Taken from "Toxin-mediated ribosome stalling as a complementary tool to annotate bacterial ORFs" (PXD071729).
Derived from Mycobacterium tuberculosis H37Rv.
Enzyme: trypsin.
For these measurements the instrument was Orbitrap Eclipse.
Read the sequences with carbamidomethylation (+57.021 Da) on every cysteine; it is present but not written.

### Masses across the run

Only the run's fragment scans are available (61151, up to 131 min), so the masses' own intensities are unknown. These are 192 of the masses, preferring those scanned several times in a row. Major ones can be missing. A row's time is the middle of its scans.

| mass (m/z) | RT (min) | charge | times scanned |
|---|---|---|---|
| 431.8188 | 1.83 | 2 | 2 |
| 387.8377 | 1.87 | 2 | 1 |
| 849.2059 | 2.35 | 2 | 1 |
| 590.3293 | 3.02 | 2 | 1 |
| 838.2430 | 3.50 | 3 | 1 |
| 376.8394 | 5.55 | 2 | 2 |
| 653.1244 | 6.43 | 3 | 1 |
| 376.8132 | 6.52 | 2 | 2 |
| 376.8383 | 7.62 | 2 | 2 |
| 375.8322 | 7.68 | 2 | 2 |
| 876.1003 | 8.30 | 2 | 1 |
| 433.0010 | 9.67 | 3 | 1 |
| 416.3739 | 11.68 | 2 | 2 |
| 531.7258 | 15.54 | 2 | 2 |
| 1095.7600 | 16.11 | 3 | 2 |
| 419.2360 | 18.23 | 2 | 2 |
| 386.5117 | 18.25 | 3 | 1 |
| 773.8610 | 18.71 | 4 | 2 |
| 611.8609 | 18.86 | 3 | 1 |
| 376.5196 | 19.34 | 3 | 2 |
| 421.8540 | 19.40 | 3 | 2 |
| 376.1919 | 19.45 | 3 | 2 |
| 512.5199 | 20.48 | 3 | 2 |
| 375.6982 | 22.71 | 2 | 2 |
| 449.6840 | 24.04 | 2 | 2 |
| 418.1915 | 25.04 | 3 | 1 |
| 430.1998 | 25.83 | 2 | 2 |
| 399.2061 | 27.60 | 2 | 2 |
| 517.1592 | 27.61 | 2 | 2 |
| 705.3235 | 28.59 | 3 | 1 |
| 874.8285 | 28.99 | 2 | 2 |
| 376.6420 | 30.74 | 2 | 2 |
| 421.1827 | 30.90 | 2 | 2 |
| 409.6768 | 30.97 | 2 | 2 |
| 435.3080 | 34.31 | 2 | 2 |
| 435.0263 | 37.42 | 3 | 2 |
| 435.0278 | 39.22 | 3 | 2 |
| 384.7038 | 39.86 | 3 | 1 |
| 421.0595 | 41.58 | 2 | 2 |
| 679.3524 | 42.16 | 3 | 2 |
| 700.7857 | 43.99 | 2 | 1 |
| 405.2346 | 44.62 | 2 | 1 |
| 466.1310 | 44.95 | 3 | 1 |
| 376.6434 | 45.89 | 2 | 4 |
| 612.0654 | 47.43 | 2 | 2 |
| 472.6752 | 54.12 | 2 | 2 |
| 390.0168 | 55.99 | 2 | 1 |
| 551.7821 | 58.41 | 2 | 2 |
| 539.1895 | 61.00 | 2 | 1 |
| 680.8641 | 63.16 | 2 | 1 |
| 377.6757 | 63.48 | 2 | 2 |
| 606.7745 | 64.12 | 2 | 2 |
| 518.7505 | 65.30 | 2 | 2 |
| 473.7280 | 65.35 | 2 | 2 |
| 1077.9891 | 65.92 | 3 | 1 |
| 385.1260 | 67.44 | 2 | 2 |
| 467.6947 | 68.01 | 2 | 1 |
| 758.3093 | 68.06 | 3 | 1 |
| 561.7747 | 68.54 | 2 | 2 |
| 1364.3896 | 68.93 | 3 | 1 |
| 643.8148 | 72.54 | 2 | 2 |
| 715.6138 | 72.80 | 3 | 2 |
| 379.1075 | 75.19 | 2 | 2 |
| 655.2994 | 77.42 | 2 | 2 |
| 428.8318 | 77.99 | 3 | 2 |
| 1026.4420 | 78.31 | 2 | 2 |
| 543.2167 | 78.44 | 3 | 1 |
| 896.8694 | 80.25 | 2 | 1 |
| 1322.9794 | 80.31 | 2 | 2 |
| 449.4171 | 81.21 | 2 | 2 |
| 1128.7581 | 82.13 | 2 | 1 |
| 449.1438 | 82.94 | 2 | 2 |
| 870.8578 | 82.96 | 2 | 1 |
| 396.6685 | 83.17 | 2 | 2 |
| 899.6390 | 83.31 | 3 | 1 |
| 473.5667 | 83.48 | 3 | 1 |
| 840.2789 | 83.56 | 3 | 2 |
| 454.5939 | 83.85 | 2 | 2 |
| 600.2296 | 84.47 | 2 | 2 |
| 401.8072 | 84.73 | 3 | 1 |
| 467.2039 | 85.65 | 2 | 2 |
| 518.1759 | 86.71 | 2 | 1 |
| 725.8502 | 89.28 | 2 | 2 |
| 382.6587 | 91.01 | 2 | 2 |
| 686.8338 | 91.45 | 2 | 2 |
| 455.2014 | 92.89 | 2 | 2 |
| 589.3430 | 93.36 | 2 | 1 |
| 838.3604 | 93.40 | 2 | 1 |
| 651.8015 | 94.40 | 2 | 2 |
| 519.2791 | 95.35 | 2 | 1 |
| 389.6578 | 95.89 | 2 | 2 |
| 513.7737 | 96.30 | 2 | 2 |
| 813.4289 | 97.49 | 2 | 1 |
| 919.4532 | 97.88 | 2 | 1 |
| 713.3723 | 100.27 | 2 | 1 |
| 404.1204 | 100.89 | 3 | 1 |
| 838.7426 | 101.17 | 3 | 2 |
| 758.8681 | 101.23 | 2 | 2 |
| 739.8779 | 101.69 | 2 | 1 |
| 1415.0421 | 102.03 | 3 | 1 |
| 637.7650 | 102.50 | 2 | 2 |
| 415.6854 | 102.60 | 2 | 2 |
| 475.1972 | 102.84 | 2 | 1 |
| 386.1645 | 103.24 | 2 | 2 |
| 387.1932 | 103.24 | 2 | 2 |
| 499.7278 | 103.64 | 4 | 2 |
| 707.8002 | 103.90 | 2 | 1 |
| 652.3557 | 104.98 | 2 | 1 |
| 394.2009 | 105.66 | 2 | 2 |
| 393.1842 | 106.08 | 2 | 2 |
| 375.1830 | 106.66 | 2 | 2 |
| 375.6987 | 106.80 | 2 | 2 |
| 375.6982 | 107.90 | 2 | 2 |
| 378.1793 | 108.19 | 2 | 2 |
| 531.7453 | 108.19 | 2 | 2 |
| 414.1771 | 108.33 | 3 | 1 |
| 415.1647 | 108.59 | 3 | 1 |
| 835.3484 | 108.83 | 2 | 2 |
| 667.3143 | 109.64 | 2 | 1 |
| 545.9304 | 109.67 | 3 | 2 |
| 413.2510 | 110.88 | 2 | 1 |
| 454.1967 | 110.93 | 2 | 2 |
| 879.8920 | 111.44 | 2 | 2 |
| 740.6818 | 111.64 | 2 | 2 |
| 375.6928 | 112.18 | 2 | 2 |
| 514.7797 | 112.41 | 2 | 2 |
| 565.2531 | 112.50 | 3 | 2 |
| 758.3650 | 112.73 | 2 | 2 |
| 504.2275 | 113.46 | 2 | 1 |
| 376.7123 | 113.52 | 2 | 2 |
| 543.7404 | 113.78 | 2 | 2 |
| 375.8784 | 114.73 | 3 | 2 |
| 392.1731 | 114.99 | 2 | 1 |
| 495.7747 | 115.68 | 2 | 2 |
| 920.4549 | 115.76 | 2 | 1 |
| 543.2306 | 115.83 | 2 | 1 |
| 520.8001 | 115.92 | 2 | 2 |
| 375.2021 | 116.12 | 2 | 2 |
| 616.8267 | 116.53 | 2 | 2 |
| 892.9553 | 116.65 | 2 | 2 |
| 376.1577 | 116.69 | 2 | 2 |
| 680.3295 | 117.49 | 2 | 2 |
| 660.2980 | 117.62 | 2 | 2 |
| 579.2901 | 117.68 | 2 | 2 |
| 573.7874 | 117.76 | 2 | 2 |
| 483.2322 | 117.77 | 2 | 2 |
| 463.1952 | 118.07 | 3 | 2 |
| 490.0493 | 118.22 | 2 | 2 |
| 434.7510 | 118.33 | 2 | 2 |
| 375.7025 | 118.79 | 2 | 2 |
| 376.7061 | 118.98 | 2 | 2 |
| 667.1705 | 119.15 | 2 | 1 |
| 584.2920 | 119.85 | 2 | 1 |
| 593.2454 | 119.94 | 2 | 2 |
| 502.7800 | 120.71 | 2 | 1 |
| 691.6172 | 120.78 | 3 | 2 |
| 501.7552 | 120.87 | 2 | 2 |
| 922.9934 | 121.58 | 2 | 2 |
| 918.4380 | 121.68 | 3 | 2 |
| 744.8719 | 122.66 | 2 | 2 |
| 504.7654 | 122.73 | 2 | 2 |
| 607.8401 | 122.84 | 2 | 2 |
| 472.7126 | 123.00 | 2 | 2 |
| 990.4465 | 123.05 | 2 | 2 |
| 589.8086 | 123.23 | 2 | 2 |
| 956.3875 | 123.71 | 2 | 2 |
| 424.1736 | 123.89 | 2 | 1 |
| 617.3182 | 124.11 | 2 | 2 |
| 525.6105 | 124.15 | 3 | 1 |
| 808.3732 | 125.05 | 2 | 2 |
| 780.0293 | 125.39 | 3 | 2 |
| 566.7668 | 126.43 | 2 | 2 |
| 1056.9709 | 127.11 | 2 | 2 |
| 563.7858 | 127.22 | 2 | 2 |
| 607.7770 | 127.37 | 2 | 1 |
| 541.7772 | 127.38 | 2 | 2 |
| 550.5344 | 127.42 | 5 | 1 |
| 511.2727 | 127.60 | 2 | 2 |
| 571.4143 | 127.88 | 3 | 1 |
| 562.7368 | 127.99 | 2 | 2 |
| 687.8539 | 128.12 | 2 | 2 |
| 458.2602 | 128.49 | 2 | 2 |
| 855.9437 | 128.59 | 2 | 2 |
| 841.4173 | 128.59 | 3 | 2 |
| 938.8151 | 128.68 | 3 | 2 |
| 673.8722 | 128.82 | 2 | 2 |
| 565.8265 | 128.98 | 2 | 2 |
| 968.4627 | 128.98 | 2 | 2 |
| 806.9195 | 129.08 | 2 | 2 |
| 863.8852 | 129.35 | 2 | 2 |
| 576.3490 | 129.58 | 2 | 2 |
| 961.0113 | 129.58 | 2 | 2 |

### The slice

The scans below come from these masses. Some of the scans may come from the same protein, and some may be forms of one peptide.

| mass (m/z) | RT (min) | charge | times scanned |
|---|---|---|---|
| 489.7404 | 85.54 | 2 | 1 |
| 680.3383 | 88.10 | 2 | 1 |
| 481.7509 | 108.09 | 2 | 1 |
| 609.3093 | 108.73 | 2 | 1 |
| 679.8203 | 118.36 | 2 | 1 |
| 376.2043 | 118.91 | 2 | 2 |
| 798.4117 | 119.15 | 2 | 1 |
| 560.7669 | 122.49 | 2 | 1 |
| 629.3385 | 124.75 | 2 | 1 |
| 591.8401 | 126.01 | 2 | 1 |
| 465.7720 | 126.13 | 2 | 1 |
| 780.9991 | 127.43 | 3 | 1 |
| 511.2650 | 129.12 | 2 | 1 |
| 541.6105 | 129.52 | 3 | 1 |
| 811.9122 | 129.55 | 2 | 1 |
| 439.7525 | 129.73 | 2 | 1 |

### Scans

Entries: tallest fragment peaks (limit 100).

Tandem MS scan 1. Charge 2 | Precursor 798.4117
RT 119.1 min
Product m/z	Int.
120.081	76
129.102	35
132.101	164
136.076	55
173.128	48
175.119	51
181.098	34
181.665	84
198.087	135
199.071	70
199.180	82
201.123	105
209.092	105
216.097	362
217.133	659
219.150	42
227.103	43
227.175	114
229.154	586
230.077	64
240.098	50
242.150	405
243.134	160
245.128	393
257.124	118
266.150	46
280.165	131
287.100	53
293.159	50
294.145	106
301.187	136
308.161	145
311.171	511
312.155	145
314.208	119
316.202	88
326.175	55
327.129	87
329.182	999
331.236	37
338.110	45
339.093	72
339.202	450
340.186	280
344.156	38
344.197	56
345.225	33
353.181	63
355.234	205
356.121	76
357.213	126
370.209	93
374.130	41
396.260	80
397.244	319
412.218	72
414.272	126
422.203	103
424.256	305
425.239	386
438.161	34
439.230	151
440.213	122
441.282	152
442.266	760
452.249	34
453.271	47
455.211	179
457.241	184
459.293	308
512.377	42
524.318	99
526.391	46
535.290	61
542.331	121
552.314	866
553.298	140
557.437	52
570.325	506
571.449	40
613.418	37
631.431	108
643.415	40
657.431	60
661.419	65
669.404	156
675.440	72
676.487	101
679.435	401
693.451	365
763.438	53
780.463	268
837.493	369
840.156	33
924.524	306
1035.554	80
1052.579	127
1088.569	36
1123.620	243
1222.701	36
Fragment matches:
175.119,y1 +R
345.225,y3 +GI
669.404,y7
837.493,y9 +PA
924.524,y10 +S
1052.579,y11 +Q
1123.620,y12 +A
1222.701,y13 +V
230.077,b2 +DN
287.100,b3 +G
374.130,b4 +S
441.282,y4-NH3
1035.554,y11-NH3
356.121,b4-H2O
Possible peptides:
1. DNGSVAQSPAPGGLGIR 0.90
Source protein: Ribosome-binding factor A (rbfA, P9WHJ7)

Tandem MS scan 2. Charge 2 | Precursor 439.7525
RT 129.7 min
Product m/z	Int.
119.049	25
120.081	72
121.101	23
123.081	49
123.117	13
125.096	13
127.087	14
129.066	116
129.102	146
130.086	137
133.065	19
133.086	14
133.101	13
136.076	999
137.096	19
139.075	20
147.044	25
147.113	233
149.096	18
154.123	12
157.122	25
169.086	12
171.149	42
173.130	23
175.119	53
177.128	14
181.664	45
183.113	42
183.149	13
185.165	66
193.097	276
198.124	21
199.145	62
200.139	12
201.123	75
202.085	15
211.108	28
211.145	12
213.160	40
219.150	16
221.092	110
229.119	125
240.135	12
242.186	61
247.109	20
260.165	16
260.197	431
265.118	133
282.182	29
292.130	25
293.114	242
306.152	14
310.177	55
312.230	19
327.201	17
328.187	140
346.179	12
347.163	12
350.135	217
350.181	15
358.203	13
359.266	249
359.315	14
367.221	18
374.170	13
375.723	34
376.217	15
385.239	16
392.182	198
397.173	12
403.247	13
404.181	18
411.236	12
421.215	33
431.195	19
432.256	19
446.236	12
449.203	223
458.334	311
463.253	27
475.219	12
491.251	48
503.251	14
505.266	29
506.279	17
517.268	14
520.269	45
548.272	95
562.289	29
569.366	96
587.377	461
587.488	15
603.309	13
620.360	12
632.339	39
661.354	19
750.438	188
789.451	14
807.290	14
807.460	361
Fragment matches:
147.113,y1 +K
260.197,y2 +L
359.266,y3 +V
458.334,y4 +V
587.377,y5 +E
750.438,y6 +Y
375.723,y6(2+)
807.460,y7 +G
129.066,b2 +AG
292.130,b3 +Y
129.102,y1-H2O
130.086,y1-NH3
242.186,y2-H2O
569.366,y5-H2O
789.451,y7-H2O
171.149,VV-CO internal
185.165,VL-CO internal
193.097,GY-CO internal
199.145,VV internal
201.123,EV-CO internal
211.108,EV-H2O internal
213.160,VL internal
221.092,GY internal
229.119,EV internal
265.118,YE-CO internal
293.114,YE internal
310.177,EVV-H2O internal
312.230,VVL internal
328.187,EVV internal
350.135,GYE internal
374.170,YEV-H2O internal
392.182,YEV internal
449.203,GYEV internal
491.251,YEVV internal
136.076,Imm-Y
Possible peptides:
1. AGYEVVLK 0.99
Source protein: Probable fatty oxidation protein FadB (fadB, O53872)

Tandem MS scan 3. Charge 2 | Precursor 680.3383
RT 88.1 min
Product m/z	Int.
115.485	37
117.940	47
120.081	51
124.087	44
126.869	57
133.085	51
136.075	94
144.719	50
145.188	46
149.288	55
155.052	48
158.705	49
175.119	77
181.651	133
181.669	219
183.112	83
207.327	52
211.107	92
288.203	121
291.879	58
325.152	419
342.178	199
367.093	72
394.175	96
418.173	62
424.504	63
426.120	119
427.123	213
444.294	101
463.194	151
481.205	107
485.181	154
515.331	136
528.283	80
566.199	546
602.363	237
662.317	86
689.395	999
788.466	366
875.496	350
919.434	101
Fragment matches:
175.119,y1 +R
288.203,y2 +L
444.294,y4 +GV
515.331,y5 +A
602.363,y6 +S
689.395,y7 +S
788.466,y8 +V
875.496,y9 +S
211.107,b2 +(-17.03)-QV
325.152,b3 +N
485.181,b4 +C
183.112,a2
Possible peptides:
1. (-17.03)-QVNCSVSSAGVLR 0.99
Source protein: dTDP-4-dehydrorhamnose 3,5-epimerase (rmlC, P9WH11)

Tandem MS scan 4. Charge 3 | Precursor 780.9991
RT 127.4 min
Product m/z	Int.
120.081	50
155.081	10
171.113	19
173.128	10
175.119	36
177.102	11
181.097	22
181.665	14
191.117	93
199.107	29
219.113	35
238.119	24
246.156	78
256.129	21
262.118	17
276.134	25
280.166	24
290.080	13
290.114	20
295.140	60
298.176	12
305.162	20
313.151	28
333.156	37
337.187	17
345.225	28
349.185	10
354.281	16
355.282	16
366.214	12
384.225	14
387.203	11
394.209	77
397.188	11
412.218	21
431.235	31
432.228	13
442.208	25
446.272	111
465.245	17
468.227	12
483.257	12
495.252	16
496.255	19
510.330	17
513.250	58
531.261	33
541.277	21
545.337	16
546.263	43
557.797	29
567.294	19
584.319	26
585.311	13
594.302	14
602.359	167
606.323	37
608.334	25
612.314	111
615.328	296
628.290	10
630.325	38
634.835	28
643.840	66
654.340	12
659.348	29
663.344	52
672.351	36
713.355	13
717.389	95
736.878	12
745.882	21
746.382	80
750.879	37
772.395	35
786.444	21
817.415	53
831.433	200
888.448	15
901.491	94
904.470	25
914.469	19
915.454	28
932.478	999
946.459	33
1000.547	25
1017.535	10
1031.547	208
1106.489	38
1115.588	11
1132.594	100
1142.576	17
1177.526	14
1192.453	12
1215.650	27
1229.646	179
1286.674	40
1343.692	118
Fragment matches:
175.119,y1 +R
431.235,y3 +QQ
546.263,y4 +D
659.348,y5 +L
746.382,y6 +S
817.415,y7 +A
946.459,y8 +E
1106.489,y9 +C
1177.526,y10 +A
177.102,a2
120.081,Imm-F
Possible peptides:
1. GFDNWEGDAATACEASLDQQR 0.90
Source protein: ESX-1 secretion-associated protein EspB (espB, P9WJD9)
Probably co-isolated: AFGGPTVTNDGVTVAR, charge 2, m/z 781.40; its peaks: b2 219.113, y2 246.156, b3 276.134, b4 333.156, y3 345.225, y4 446.272, y5 545.337, y6 602.359, b7 630.325, y7 717.389, y8 831.433, y9 932.478, y10 1031.547, y11 1132.594, y12 1229.646, y13 1286.674, y14 1343.692

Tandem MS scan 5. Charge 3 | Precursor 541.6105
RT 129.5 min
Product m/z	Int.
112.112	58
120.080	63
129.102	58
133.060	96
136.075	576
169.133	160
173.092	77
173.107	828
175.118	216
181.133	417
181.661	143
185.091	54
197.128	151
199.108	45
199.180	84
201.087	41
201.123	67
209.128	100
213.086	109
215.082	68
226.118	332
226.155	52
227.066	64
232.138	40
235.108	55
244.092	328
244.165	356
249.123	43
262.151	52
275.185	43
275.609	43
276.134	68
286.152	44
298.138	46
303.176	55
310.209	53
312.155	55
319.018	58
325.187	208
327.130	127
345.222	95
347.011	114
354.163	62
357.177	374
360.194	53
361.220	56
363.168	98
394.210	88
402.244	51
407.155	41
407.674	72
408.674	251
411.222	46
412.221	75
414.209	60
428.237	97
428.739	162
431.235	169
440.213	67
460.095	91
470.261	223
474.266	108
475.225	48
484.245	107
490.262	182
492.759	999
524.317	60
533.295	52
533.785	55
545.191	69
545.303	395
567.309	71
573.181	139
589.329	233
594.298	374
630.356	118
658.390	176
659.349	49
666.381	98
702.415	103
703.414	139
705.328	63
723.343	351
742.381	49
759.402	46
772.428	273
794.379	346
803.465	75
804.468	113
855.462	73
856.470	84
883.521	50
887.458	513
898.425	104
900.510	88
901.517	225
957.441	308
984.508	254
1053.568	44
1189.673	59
Fragment matches:
175.118,y1 +R
303.176,y2 +Q
431.235,y3 +Q
594.298,y4 +Y
723.343,y5 +E
794.379,y6 +A
957.441,y7 +Y
244.092,b2 +DQ
357.177,b3 +I
470.261,b4 +L
567.309,b5 +P
666.381,b6 +V
286.152,y2-NH3
414.209,y3-NH3
705.328,y5-H2O
227.066,b2-NH3
360.194,PVY internal
136.075,Imm-Y
Possible peptides:
1. DQILPVYAEYQQR 0.99
Source protein: ESX-1 secretion-associated protein EspB (espB, P9WJD9)
Probably co-isolated: VPDNLAELGR, charge 2, m/z 542.29; its peaks: b2 197.128, y2 232.138, b3 312.155, y3 345.222, y4 474.266, y5 545.303, y6 658.390, y7 772.428, y8 887.458, y9 984.508

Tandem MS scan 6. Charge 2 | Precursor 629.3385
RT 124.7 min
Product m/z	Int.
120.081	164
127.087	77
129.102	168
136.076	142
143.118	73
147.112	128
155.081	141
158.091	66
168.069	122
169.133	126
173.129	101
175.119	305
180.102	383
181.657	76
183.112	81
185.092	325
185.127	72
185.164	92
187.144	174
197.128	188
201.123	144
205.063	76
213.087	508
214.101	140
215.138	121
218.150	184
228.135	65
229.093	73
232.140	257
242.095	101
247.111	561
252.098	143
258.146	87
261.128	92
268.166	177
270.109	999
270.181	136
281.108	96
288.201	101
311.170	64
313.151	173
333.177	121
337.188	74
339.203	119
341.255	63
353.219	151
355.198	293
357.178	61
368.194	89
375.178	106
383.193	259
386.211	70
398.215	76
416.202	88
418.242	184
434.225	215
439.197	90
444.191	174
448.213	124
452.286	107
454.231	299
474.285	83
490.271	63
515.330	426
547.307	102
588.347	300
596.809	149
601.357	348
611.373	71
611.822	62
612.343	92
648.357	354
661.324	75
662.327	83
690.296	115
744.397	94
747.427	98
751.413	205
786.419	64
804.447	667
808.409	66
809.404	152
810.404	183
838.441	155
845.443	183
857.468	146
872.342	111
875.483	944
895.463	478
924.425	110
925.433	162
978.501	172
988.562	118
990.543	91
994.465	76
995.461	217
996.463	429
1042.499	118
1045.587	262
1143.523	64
Fragment matches:
147.112,y1 +K
218.150,y2 +A
333.177,y3 +D
434.225,y4 +T
547.307,y5 +I
648.357,y6 +T
747.427,y7 +V
804.447,y8 +G
875.483,y9 +A
988.562,y10 +L
1045.587,y11 +G
213.087,b2 +DP
270.109,b3 +G
383.193,b4 +L
454.231,b5 +A
129.102,y1-H2O
201.123,y2-NH3
857.468,y9-H2O
252.098,b3-H2O
185.092,a2
355.198,a4
228.135,AGV internal
258.146,GVT internal
268.166,PGL internal
339.203,PGLA internal
Possible peptides:
1. DPGLAGVTITDAK 0.99
Source protein: Ribosome-binding factor A (rbfA, P9WHJ7)

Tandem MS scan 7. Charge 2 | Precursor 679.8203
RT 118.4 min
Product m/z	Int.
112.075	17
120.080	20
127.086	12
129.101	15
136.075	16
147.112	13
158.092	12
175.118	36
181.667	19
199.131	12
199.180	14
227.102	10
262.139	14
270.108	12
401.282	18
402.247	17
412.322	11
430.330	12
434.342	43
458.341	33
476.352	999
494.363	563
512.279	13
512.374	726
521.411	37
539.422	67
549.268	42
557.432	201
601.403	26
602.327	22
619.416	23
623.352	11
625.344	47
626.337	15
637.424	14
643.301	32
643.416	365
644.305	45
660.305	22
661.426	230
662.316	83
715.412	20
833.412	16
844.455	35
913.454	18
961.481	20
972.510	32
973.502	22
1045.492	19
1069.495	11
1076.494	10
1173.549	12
Fragment matches:
147.112,y1 +K
262.139,y2 +D
549.268,y4 +PW(+3.99)
833.412,y7 +GVQ
961.481,y9 +GA
1076.494,y10 +D
1173.549,y11 +P
644.305,y12(2+) +N
129.101,y1-H2O
158.092,a2
Possible peptides:
1. ANPDGAGVQPW(+3.99)DK 0.35
Source protein: Probable fatty oxidation protein FadB (fadB, O53872), if the peptide is right

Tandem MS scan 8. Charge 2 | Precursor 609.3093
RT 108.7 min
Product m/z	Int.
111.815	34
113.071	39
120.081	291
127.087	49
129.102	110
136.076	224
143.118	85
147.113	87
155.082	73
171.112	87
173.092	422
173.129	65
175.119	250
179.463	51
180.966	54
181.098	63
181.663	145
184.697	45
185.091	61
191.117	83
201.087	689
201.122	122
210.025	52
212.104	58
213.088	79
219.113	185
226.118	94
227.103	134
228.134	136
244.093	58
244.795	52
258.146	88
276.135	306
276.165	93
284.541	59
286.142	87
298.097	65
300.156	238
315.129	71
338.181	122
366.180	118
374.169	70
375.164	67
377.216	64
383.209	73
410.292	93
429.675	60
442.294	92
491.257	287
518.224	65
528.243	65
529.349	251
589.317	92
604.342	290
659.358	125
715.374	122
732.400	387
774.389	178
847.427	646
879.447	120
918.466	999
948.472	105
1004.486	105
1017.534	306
Fragment matches:
175.119,y1 +R
276.165,y2 +T
377.216,y3 +T
491.257,y4 +N
604.342,y5 +I
732.400,y6 +Q
847.427,y7 +D
918.466,y8 +A
1017.534,y9 +V
201.087,b2 +AE
300.156,b3 +V
715.374,y6-NH3
173.092,a2
143.118,VA-CO internal
171.112,VA internal
228.134,IN internal
244.093,DQ internal
286.142,VAD internal
315.129,ADQ internal
Possible peptides:
1. AEVADQINTTR 0.99
Source protein: Glycerol-3-phosphate dehydrogenase [NAD(P)+] 2 (gpsA2, P9WN77)

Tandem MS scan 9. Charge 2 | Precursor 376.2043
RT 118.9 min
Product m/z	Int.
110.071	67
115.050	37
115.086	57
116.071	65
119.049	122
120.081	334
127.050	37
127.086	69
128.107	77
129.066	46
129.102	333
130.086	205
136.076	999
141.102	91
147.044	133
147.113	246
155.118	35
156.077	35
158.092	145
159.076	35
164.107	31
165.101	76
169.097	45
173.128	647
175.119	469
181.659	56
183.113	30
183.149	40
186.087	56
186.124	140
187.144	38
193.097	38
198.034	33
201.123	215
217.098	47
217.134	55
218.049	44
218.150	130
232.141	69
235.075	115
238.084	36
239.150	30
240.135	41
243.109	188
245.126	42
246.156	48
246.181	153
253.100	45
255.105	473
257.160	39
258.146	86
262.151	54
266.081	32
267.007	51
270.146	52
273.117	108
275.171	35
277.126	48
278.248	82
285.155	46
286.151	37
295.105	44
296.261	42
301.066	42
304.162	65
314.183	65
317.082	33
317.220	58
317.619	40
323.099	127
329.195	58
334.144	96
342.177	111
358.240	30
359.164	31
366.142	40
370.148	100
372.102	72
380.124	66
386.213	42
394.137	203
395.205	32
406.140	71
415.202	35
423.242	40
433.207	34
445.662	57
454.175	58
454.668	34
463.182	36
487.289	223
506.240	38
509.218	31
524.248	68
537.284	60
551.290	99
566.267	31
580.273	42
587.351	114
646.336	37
Fragment matches:
147.113,y1 +K
218.150,y2 +A
317.220,y3 +V
551.290,y5 +SM(+15.99)
201.123,b2 +SL
129.102,y1-H2O
130.086,y1-NH3
487.289,y5-CH4SO
183.113,b2-H2O
270.146,b3-H2O
173.128,a2
Possible peptides:
1. SLSM(+15.99)VAK 0.40
Source protein: Methionine--tRNA ligase (metG, P9WFU5), if the peptide is right

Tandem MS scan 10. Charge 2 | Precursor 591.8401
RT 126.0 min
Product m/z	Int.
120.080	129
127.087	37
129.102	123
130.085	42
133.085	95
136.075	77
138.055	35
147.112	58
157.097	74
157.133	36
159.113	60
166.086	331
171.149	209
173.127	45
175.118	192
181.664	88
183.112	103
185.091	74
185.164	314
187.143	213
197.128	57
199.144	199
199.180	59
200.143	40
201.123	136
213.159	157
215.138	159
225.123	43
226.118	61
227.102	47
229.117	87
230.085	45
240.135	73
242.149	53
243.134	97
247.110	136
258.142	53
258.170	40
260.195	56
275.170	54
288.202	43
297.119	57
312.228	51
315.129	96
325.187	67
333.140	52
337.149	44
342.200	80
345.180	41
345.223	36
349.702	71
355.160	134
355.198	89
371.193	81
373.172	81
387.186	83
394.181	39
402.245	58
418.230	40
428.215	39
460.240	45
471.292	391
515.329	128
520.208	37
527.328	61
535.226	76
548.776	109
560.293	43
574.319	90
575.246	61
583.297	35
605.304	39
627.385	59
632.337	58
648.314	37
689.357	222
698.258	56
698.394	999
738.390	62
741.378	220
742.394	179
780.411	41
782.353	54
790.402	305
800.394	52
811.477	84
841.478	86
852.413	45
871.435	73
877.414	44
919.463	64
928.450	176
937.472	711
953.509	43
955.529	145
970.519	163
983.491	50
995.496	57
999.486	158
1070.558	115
Fragment matches:
147.112,y1 +K
275.170,y2 +Q
471.292,y4 +PV
627.385,y6 +GV
841.478,y8 +VD
970.519,y9 +E
213.159,b2 +LV
342.200,b3 +E
129.102,y1-H2O
130.085,y1-NH3
258.142,y2-NH3
185.164,a2
Possible peptides:
1. LVEVDGVPVQK 0.90
Source protein: Nicotinate phosphoribosyltransferase pncB1 (pncB1, P9WJI8)
Probably co-isolated: VM(+15.99)FTGGTEIGR, charge 2, m/z 592.29; its peaks: y1 175.118, b2 247.110, y3 345.223, b3 394.181, y6 632.337, y7 689.357, y8 790.402, y9 937.472

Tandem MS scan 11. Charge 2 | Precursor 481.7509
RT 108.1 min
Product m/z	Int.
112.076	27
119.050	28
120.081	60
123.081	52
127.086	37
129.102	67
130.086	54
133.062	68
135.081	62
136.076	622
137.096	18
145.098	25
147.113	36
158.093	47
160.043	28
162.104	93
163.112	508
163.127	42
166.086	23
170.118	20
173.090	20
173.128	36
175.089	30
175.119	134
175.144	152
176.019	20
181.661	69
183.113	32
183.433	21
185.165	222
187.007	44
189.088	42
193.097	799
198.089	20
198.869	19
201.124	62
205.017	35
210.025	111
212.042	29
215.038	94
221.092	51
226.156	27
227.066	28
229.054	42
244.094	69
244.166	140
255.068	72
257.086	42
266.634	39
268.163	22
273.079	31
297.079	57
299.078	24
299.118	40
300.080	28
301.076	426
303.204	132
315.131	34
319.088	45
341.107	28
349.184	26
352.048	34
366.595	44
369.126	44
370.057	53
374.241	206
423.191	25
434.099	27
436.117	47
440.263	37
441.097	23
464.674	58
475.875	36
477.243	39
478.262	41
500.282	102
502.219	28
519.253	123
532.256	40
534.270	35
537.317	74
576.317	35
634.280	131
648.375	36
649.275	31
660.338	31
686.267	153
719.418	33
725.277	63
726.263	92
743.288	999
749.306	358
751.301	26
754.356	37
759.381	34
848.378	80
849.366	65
Fragment matches:
147.113,y1 +K
244.166,y2 +P
478.262,y4 +YA
648.375,y6 +AV
719.418,y7 +A
244.094,b2 +DQ
315.131,b3 +A
129.102,y1-H2O
130.086,y1-NH3
226.156,y2-H2O
227.066,b2-NH3
136.076,Imm-Y
Possible peptides:
1. DQAAVYAPK 0.35
Source protein: 3-oxoacyl-[acyl-carrier-protein] synthase 1 (kasA, P9WQD9), if the peptide is right

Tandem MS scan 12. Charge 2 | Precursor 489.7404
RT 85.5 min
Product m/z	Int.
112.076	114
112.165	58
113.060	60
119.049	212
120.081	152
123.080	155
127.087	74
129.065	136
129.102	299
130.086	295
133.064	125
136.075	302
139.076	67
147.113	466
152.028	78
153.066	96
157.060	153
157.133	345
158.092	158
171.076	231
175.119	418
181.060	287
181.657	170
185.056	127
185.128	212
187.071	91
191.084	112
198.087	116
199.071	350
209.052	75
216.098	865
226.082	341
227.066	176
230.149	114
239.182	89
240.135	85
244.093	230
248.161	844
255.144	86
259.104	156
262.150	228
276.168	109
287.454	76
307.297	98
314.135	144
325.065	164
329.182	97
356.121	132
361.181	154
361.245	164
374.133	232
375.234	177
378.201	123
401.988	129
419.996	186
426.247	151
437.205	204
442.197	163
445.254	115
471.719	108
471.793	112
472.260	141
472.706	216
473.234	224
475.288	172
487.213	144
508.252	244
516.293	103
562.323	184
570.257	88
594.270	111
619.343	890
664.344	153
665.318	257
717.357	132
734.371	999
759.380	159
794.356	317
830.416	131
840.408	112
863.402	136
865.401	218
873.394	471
Fragment matches:
147.113,y1 +K
378.201,y4 +SSG
594.270,y6 +TD
665.318,y7 +A
794.356,y8 +E
865.401,y9 +A
185.128,b2 +LA
129.102,y1-H2O
130.086,y1-NH3
157.133,a2
Possible peptides:
1. LAEATDSSGK 0.90
Source protein: Exopolyphosphatase 1 (ppx1, P9WHV5)
Probably co-isolated: NEDGSNITK, charge 2, m/z 489.23; its peaks: b2 244.093, y2 248.161, y3 361.245, y4 475.288, y5 562.323, y6 619.343, y7 734.371

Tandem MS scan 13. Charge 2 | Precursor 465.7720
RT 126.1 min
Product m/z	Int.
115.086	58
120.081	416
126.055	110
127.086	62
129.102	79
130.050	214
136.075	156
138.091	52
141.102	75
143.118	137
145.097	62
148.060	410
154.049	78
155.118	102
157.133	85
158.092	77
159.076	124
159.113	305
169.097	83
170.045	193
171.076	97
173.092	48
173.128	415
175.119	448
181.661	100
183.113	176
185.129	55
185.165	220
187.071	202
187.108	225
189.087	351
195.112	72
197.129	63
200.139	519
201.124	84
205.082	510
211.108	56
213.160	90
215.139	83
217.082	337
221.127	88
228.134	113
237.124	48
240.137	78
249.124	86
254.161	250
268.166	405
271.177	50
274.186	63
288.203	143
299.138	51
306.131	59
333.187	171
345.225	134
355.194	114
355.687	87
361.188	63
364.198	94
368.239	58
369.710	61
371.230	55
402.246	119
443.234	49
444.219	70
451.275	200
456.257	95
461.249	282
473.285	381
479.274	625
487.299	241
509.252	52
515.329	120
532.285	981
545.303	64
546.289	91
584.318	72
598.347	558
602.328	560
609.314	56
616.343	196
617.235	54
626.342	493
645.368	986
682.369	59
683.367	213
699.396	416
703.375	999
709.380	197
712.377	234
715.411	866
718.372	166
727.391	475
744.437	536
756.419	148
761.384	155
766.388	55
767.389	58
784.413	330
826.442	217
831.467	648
Fragment matches:
175.119,y1 +R
333.187,y3 +GT
461.249,y4 +Q
532.285,y5 +A
645.368,y6 +L
744.437,y7 +V
831.467,y8 +S
187.108,b2 +VS
598.347,b6
756.419,b8 +GT
158.092,y1-NH3
443.234,y4-H2O
444.219,y4-NH3
169.097,b2-H2O
268.166,b3-H2O
159.113,a2
371.230,SVLA internal
Possible peptides:
1. VSVLAQGTR 0.99
Source protein: Probable fatty oxidation protein FadB (fadB, O53872)

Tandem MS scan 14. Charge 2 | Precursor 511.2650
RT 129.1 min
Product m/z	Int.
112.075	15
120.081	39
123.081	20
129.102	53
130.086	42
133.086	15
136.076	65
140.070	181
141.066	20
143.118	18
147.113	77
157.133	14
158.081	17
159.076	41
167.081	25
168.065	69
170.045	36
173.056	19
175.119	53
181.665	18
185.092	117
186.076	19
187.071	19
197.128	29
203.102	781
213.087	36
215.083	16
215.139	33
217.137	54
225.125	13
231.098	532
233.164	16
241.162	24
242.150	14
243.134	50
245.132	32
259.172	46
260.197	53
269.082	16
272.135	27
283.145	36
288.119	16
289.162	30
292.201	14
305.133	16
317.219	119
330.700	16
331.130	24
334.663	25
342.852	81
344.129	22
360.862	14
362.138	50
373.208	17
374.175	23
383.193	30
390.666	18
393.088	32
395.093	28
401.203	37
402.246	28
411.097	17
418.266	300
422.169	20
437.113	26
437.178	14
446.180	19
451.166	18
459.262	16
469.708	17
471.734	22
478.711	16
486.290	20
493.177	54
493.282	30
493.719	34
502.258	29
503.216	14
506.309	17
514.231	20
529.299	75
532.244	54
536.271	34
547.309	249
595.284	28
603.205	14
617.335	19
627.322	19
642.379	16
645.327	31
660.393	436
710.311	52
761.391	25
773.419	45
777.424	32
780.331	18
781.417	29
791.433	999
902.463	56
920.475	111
Fragment matches:
147.113,y1 +K
260.197,y2 +L
317.219,y3 +G
418.266,y4 +T
547.309,y5 +E
660.393,y6 +L
330.700,y6(2+)
791.433,y7 +M
920.475,y8 +E
231.098,b2 +TE
362.138,b3 +M
129.102,y1-H2O
130.086,y1-NH3
529.299,y5-H2O
642.379,y6-H2O
773.419,y7-H2O
902.463,y8-H2O
213.087,b2-H2O
344.129,b3-H2O
203.102,a2
502.258,precursor-H2O(2+)
141.066,TG-H2O internal
159.076,TG internal
215.139,LE-CO internal
217.137,ML-CO internal
225.125,LE-H2O internal
243.134,LE internal
245.132,ML internal
288.119,ETG internal
374.175,EML internal
401.203,LETG internal
503.216,EMLE internal
Possible peptides:
1. TEMLETGLK 0.99
Source protein: ATP synthase subunit beta (atpD, P9WPU5)

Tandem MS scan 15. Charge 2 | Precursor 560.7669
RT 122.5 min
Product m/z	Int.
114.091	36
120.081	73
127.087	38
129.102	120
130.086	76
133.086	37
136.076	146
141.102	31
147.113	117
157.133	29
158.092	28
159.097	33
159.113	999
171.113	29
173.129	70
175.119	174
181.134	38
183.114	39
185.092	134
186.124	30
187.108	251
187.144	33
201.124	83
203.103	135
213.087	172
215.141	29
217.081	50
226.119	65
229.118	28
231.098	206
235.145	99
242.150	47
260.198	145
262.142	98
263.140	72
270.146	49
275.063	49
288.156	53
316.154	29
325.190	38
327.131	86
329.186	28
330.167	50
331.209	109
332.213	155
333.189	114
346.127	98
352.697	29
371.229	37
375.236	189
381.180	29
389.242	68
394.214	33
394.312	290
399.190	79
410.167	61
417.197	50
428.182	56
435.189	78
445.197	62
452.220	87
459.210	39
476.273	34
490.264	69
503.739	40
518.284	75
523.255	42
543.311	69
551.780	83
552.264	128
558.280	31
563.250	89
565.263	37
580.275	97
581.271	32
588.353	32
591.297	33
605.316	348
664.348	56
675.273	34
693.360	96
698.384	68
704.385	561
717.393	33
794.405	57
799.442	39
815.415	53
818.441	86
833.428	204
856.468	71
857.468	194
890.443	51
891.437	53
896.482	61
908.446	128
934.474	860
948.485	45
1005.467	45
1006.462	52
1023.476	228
Fragment matches:
147.113,y1 +K
262.142,y2 +D
452.220,y3 +W(+3.99)
580.275,y4 +Q
693.360,y5 +I
794.405,y6 +T
908.446,y7 +N
1023.476,y8 +D
213.087,b2 +PD
327.131,b3 +N
428.182,b4 +T
129.102,y1-H2O
130.086,y1-NH3
435.189,y3-NH3
563.250,y4-NH3
890.443,y7-H2O
1005.467,y8-H2O
1006.462,y8-NH3
410.167,b4-H2O
523.255,b5-H2O
185.092,a2
Possible peptides:
1. PDNTIQW(+3.99)DK 0.90
Source protein: Probable fatty oxidation protein FadB (fadB, O53872)

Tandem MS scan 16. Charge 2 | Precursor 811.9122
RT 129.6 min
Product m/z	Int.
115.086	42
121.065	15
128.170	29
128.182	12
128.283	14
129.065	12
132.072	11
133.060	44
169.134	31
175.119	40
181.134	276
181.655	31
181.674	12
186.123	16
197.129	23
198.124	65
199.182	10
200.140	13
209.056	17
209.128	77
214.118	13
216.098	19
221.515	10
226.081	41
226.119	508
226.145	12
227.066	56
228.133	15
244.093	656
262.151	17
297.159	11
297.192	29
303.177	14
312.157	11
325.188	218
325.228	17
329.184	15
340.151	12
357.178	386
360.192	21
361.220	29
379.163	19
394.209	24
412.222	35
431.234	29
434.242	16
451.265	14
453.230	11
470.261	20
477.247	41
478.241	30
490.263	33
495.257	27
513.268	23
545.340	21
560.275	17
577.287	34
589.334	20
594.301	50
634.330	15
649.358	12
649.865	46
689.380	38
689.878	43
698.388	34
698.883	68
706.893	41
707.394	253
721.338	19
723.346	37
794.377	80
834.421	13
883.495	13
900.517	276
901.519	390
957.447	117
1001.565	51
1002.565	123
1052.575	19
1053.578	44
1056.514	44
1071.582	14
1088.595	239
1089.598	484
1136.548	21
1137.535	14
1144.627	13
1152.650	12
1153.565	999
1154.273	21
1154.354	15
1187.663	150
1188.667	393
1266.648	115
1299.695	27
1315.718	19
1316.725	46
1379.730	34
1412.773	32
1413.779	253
Same neutral mass as scan 5, in a different charge state and at about the same time. Recurring here: scan 5's b4, y1, y2, y3, y4, y5, y6 and y7.
Fragment matches:
175.119,y1 +R
303.177,y2 +Q
431.234,y3 +Q
594.301,y4 +Y
723.346,y5 +E
794.377,y6 +A
957.447,y7 +Y
1056.514,y8 +V
1153.565,y9 +P
577.287,y9(2+)
1266.648,y10 +L
1379.730,y11 +I
244.093,b2 +DQ
357.178,b3 +I
470.261,b4 +L
1136.548,y9-NH3
226.081,b2-H2O
227.066,b2-NH3
340.151,b3-NH3
453.230,b4-NH3
649.358,b6-NH3
216.098,a2
329.184,a3
360.192,PVY internal
560.275,PVYAE internal
Possible peptides:
1. DQILPVYAEYQQR 0.99
Source protein: ESX-1 secretion-associated protein EspB (espB, P9WJD9)

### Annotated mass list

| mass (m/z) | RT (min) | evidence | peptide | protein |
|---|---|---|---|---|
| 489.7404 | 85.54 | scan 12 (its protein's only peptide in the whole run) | LAEATDSSGK | ppx1 (rests on one peptide) |
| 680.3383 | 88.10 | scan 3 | (-17.03)-QVNCSVSSAGVLR | rmlC |
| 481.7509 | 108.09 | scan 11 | DQAAVYAPK (only a guess) | kasA, if the peptide is right |
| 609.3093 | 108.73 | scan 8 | AEVADQINTTR | gpsA2 |
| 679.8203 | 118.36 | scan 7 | ANPDGAGVQPW(+3.99)DK (only a guess) | fadB, if the peptide is right |
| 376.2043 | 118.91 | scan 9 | SLSM(+15.99)VAK (only a guess) | metG, if the peptide is right |
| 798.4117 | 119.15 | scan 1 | DNGSVAQSPAPGGLGIR | rbfA |
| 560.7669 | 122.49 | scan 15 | PDNTIQW(+3.99)DK | fadB |
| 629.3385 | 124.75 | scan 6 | DPGLAGVTITDAK | rbfA |
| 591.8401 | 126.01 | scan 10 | LVEVDGVPVQK | pncB1 |
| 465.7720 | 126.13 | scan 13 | VSVLAQGTR | fadB |
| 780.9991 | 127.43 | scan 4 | GFDNWEGDAATACEASLDQQR | espB |
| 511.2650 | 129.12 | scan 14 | TEMLETGLK | atpD |
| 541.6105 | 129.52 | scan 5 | DQILPVYAEYQQR | espB |
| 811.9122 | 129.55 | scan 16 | DQILPVYAEYQQR | espB |
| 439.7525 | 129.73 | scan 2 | AGYEVVLK | fadB |

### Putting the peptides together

- Scans 1 and 6: 2 peptides of Ribosome-binding factor A (rbfA, P9WHJ7). These scans cover residues 28-40 and 141-157 of its 183 residues.
- Scans 2, 13 and 15: 3 peptides of Probable fatty oxidation protein FadB (fadB, O53872). These scans cover residues 2-10, 167-175 and 347-354 of its 720 residues. Scan 7 may belong here too.
- Scans 4, 5 and 16: 2 peptides of ESX-1 secretion-associated protein EspB (espB, P9WJD9). These scans cover residues 172-192 and 244-256 of its 460 residues.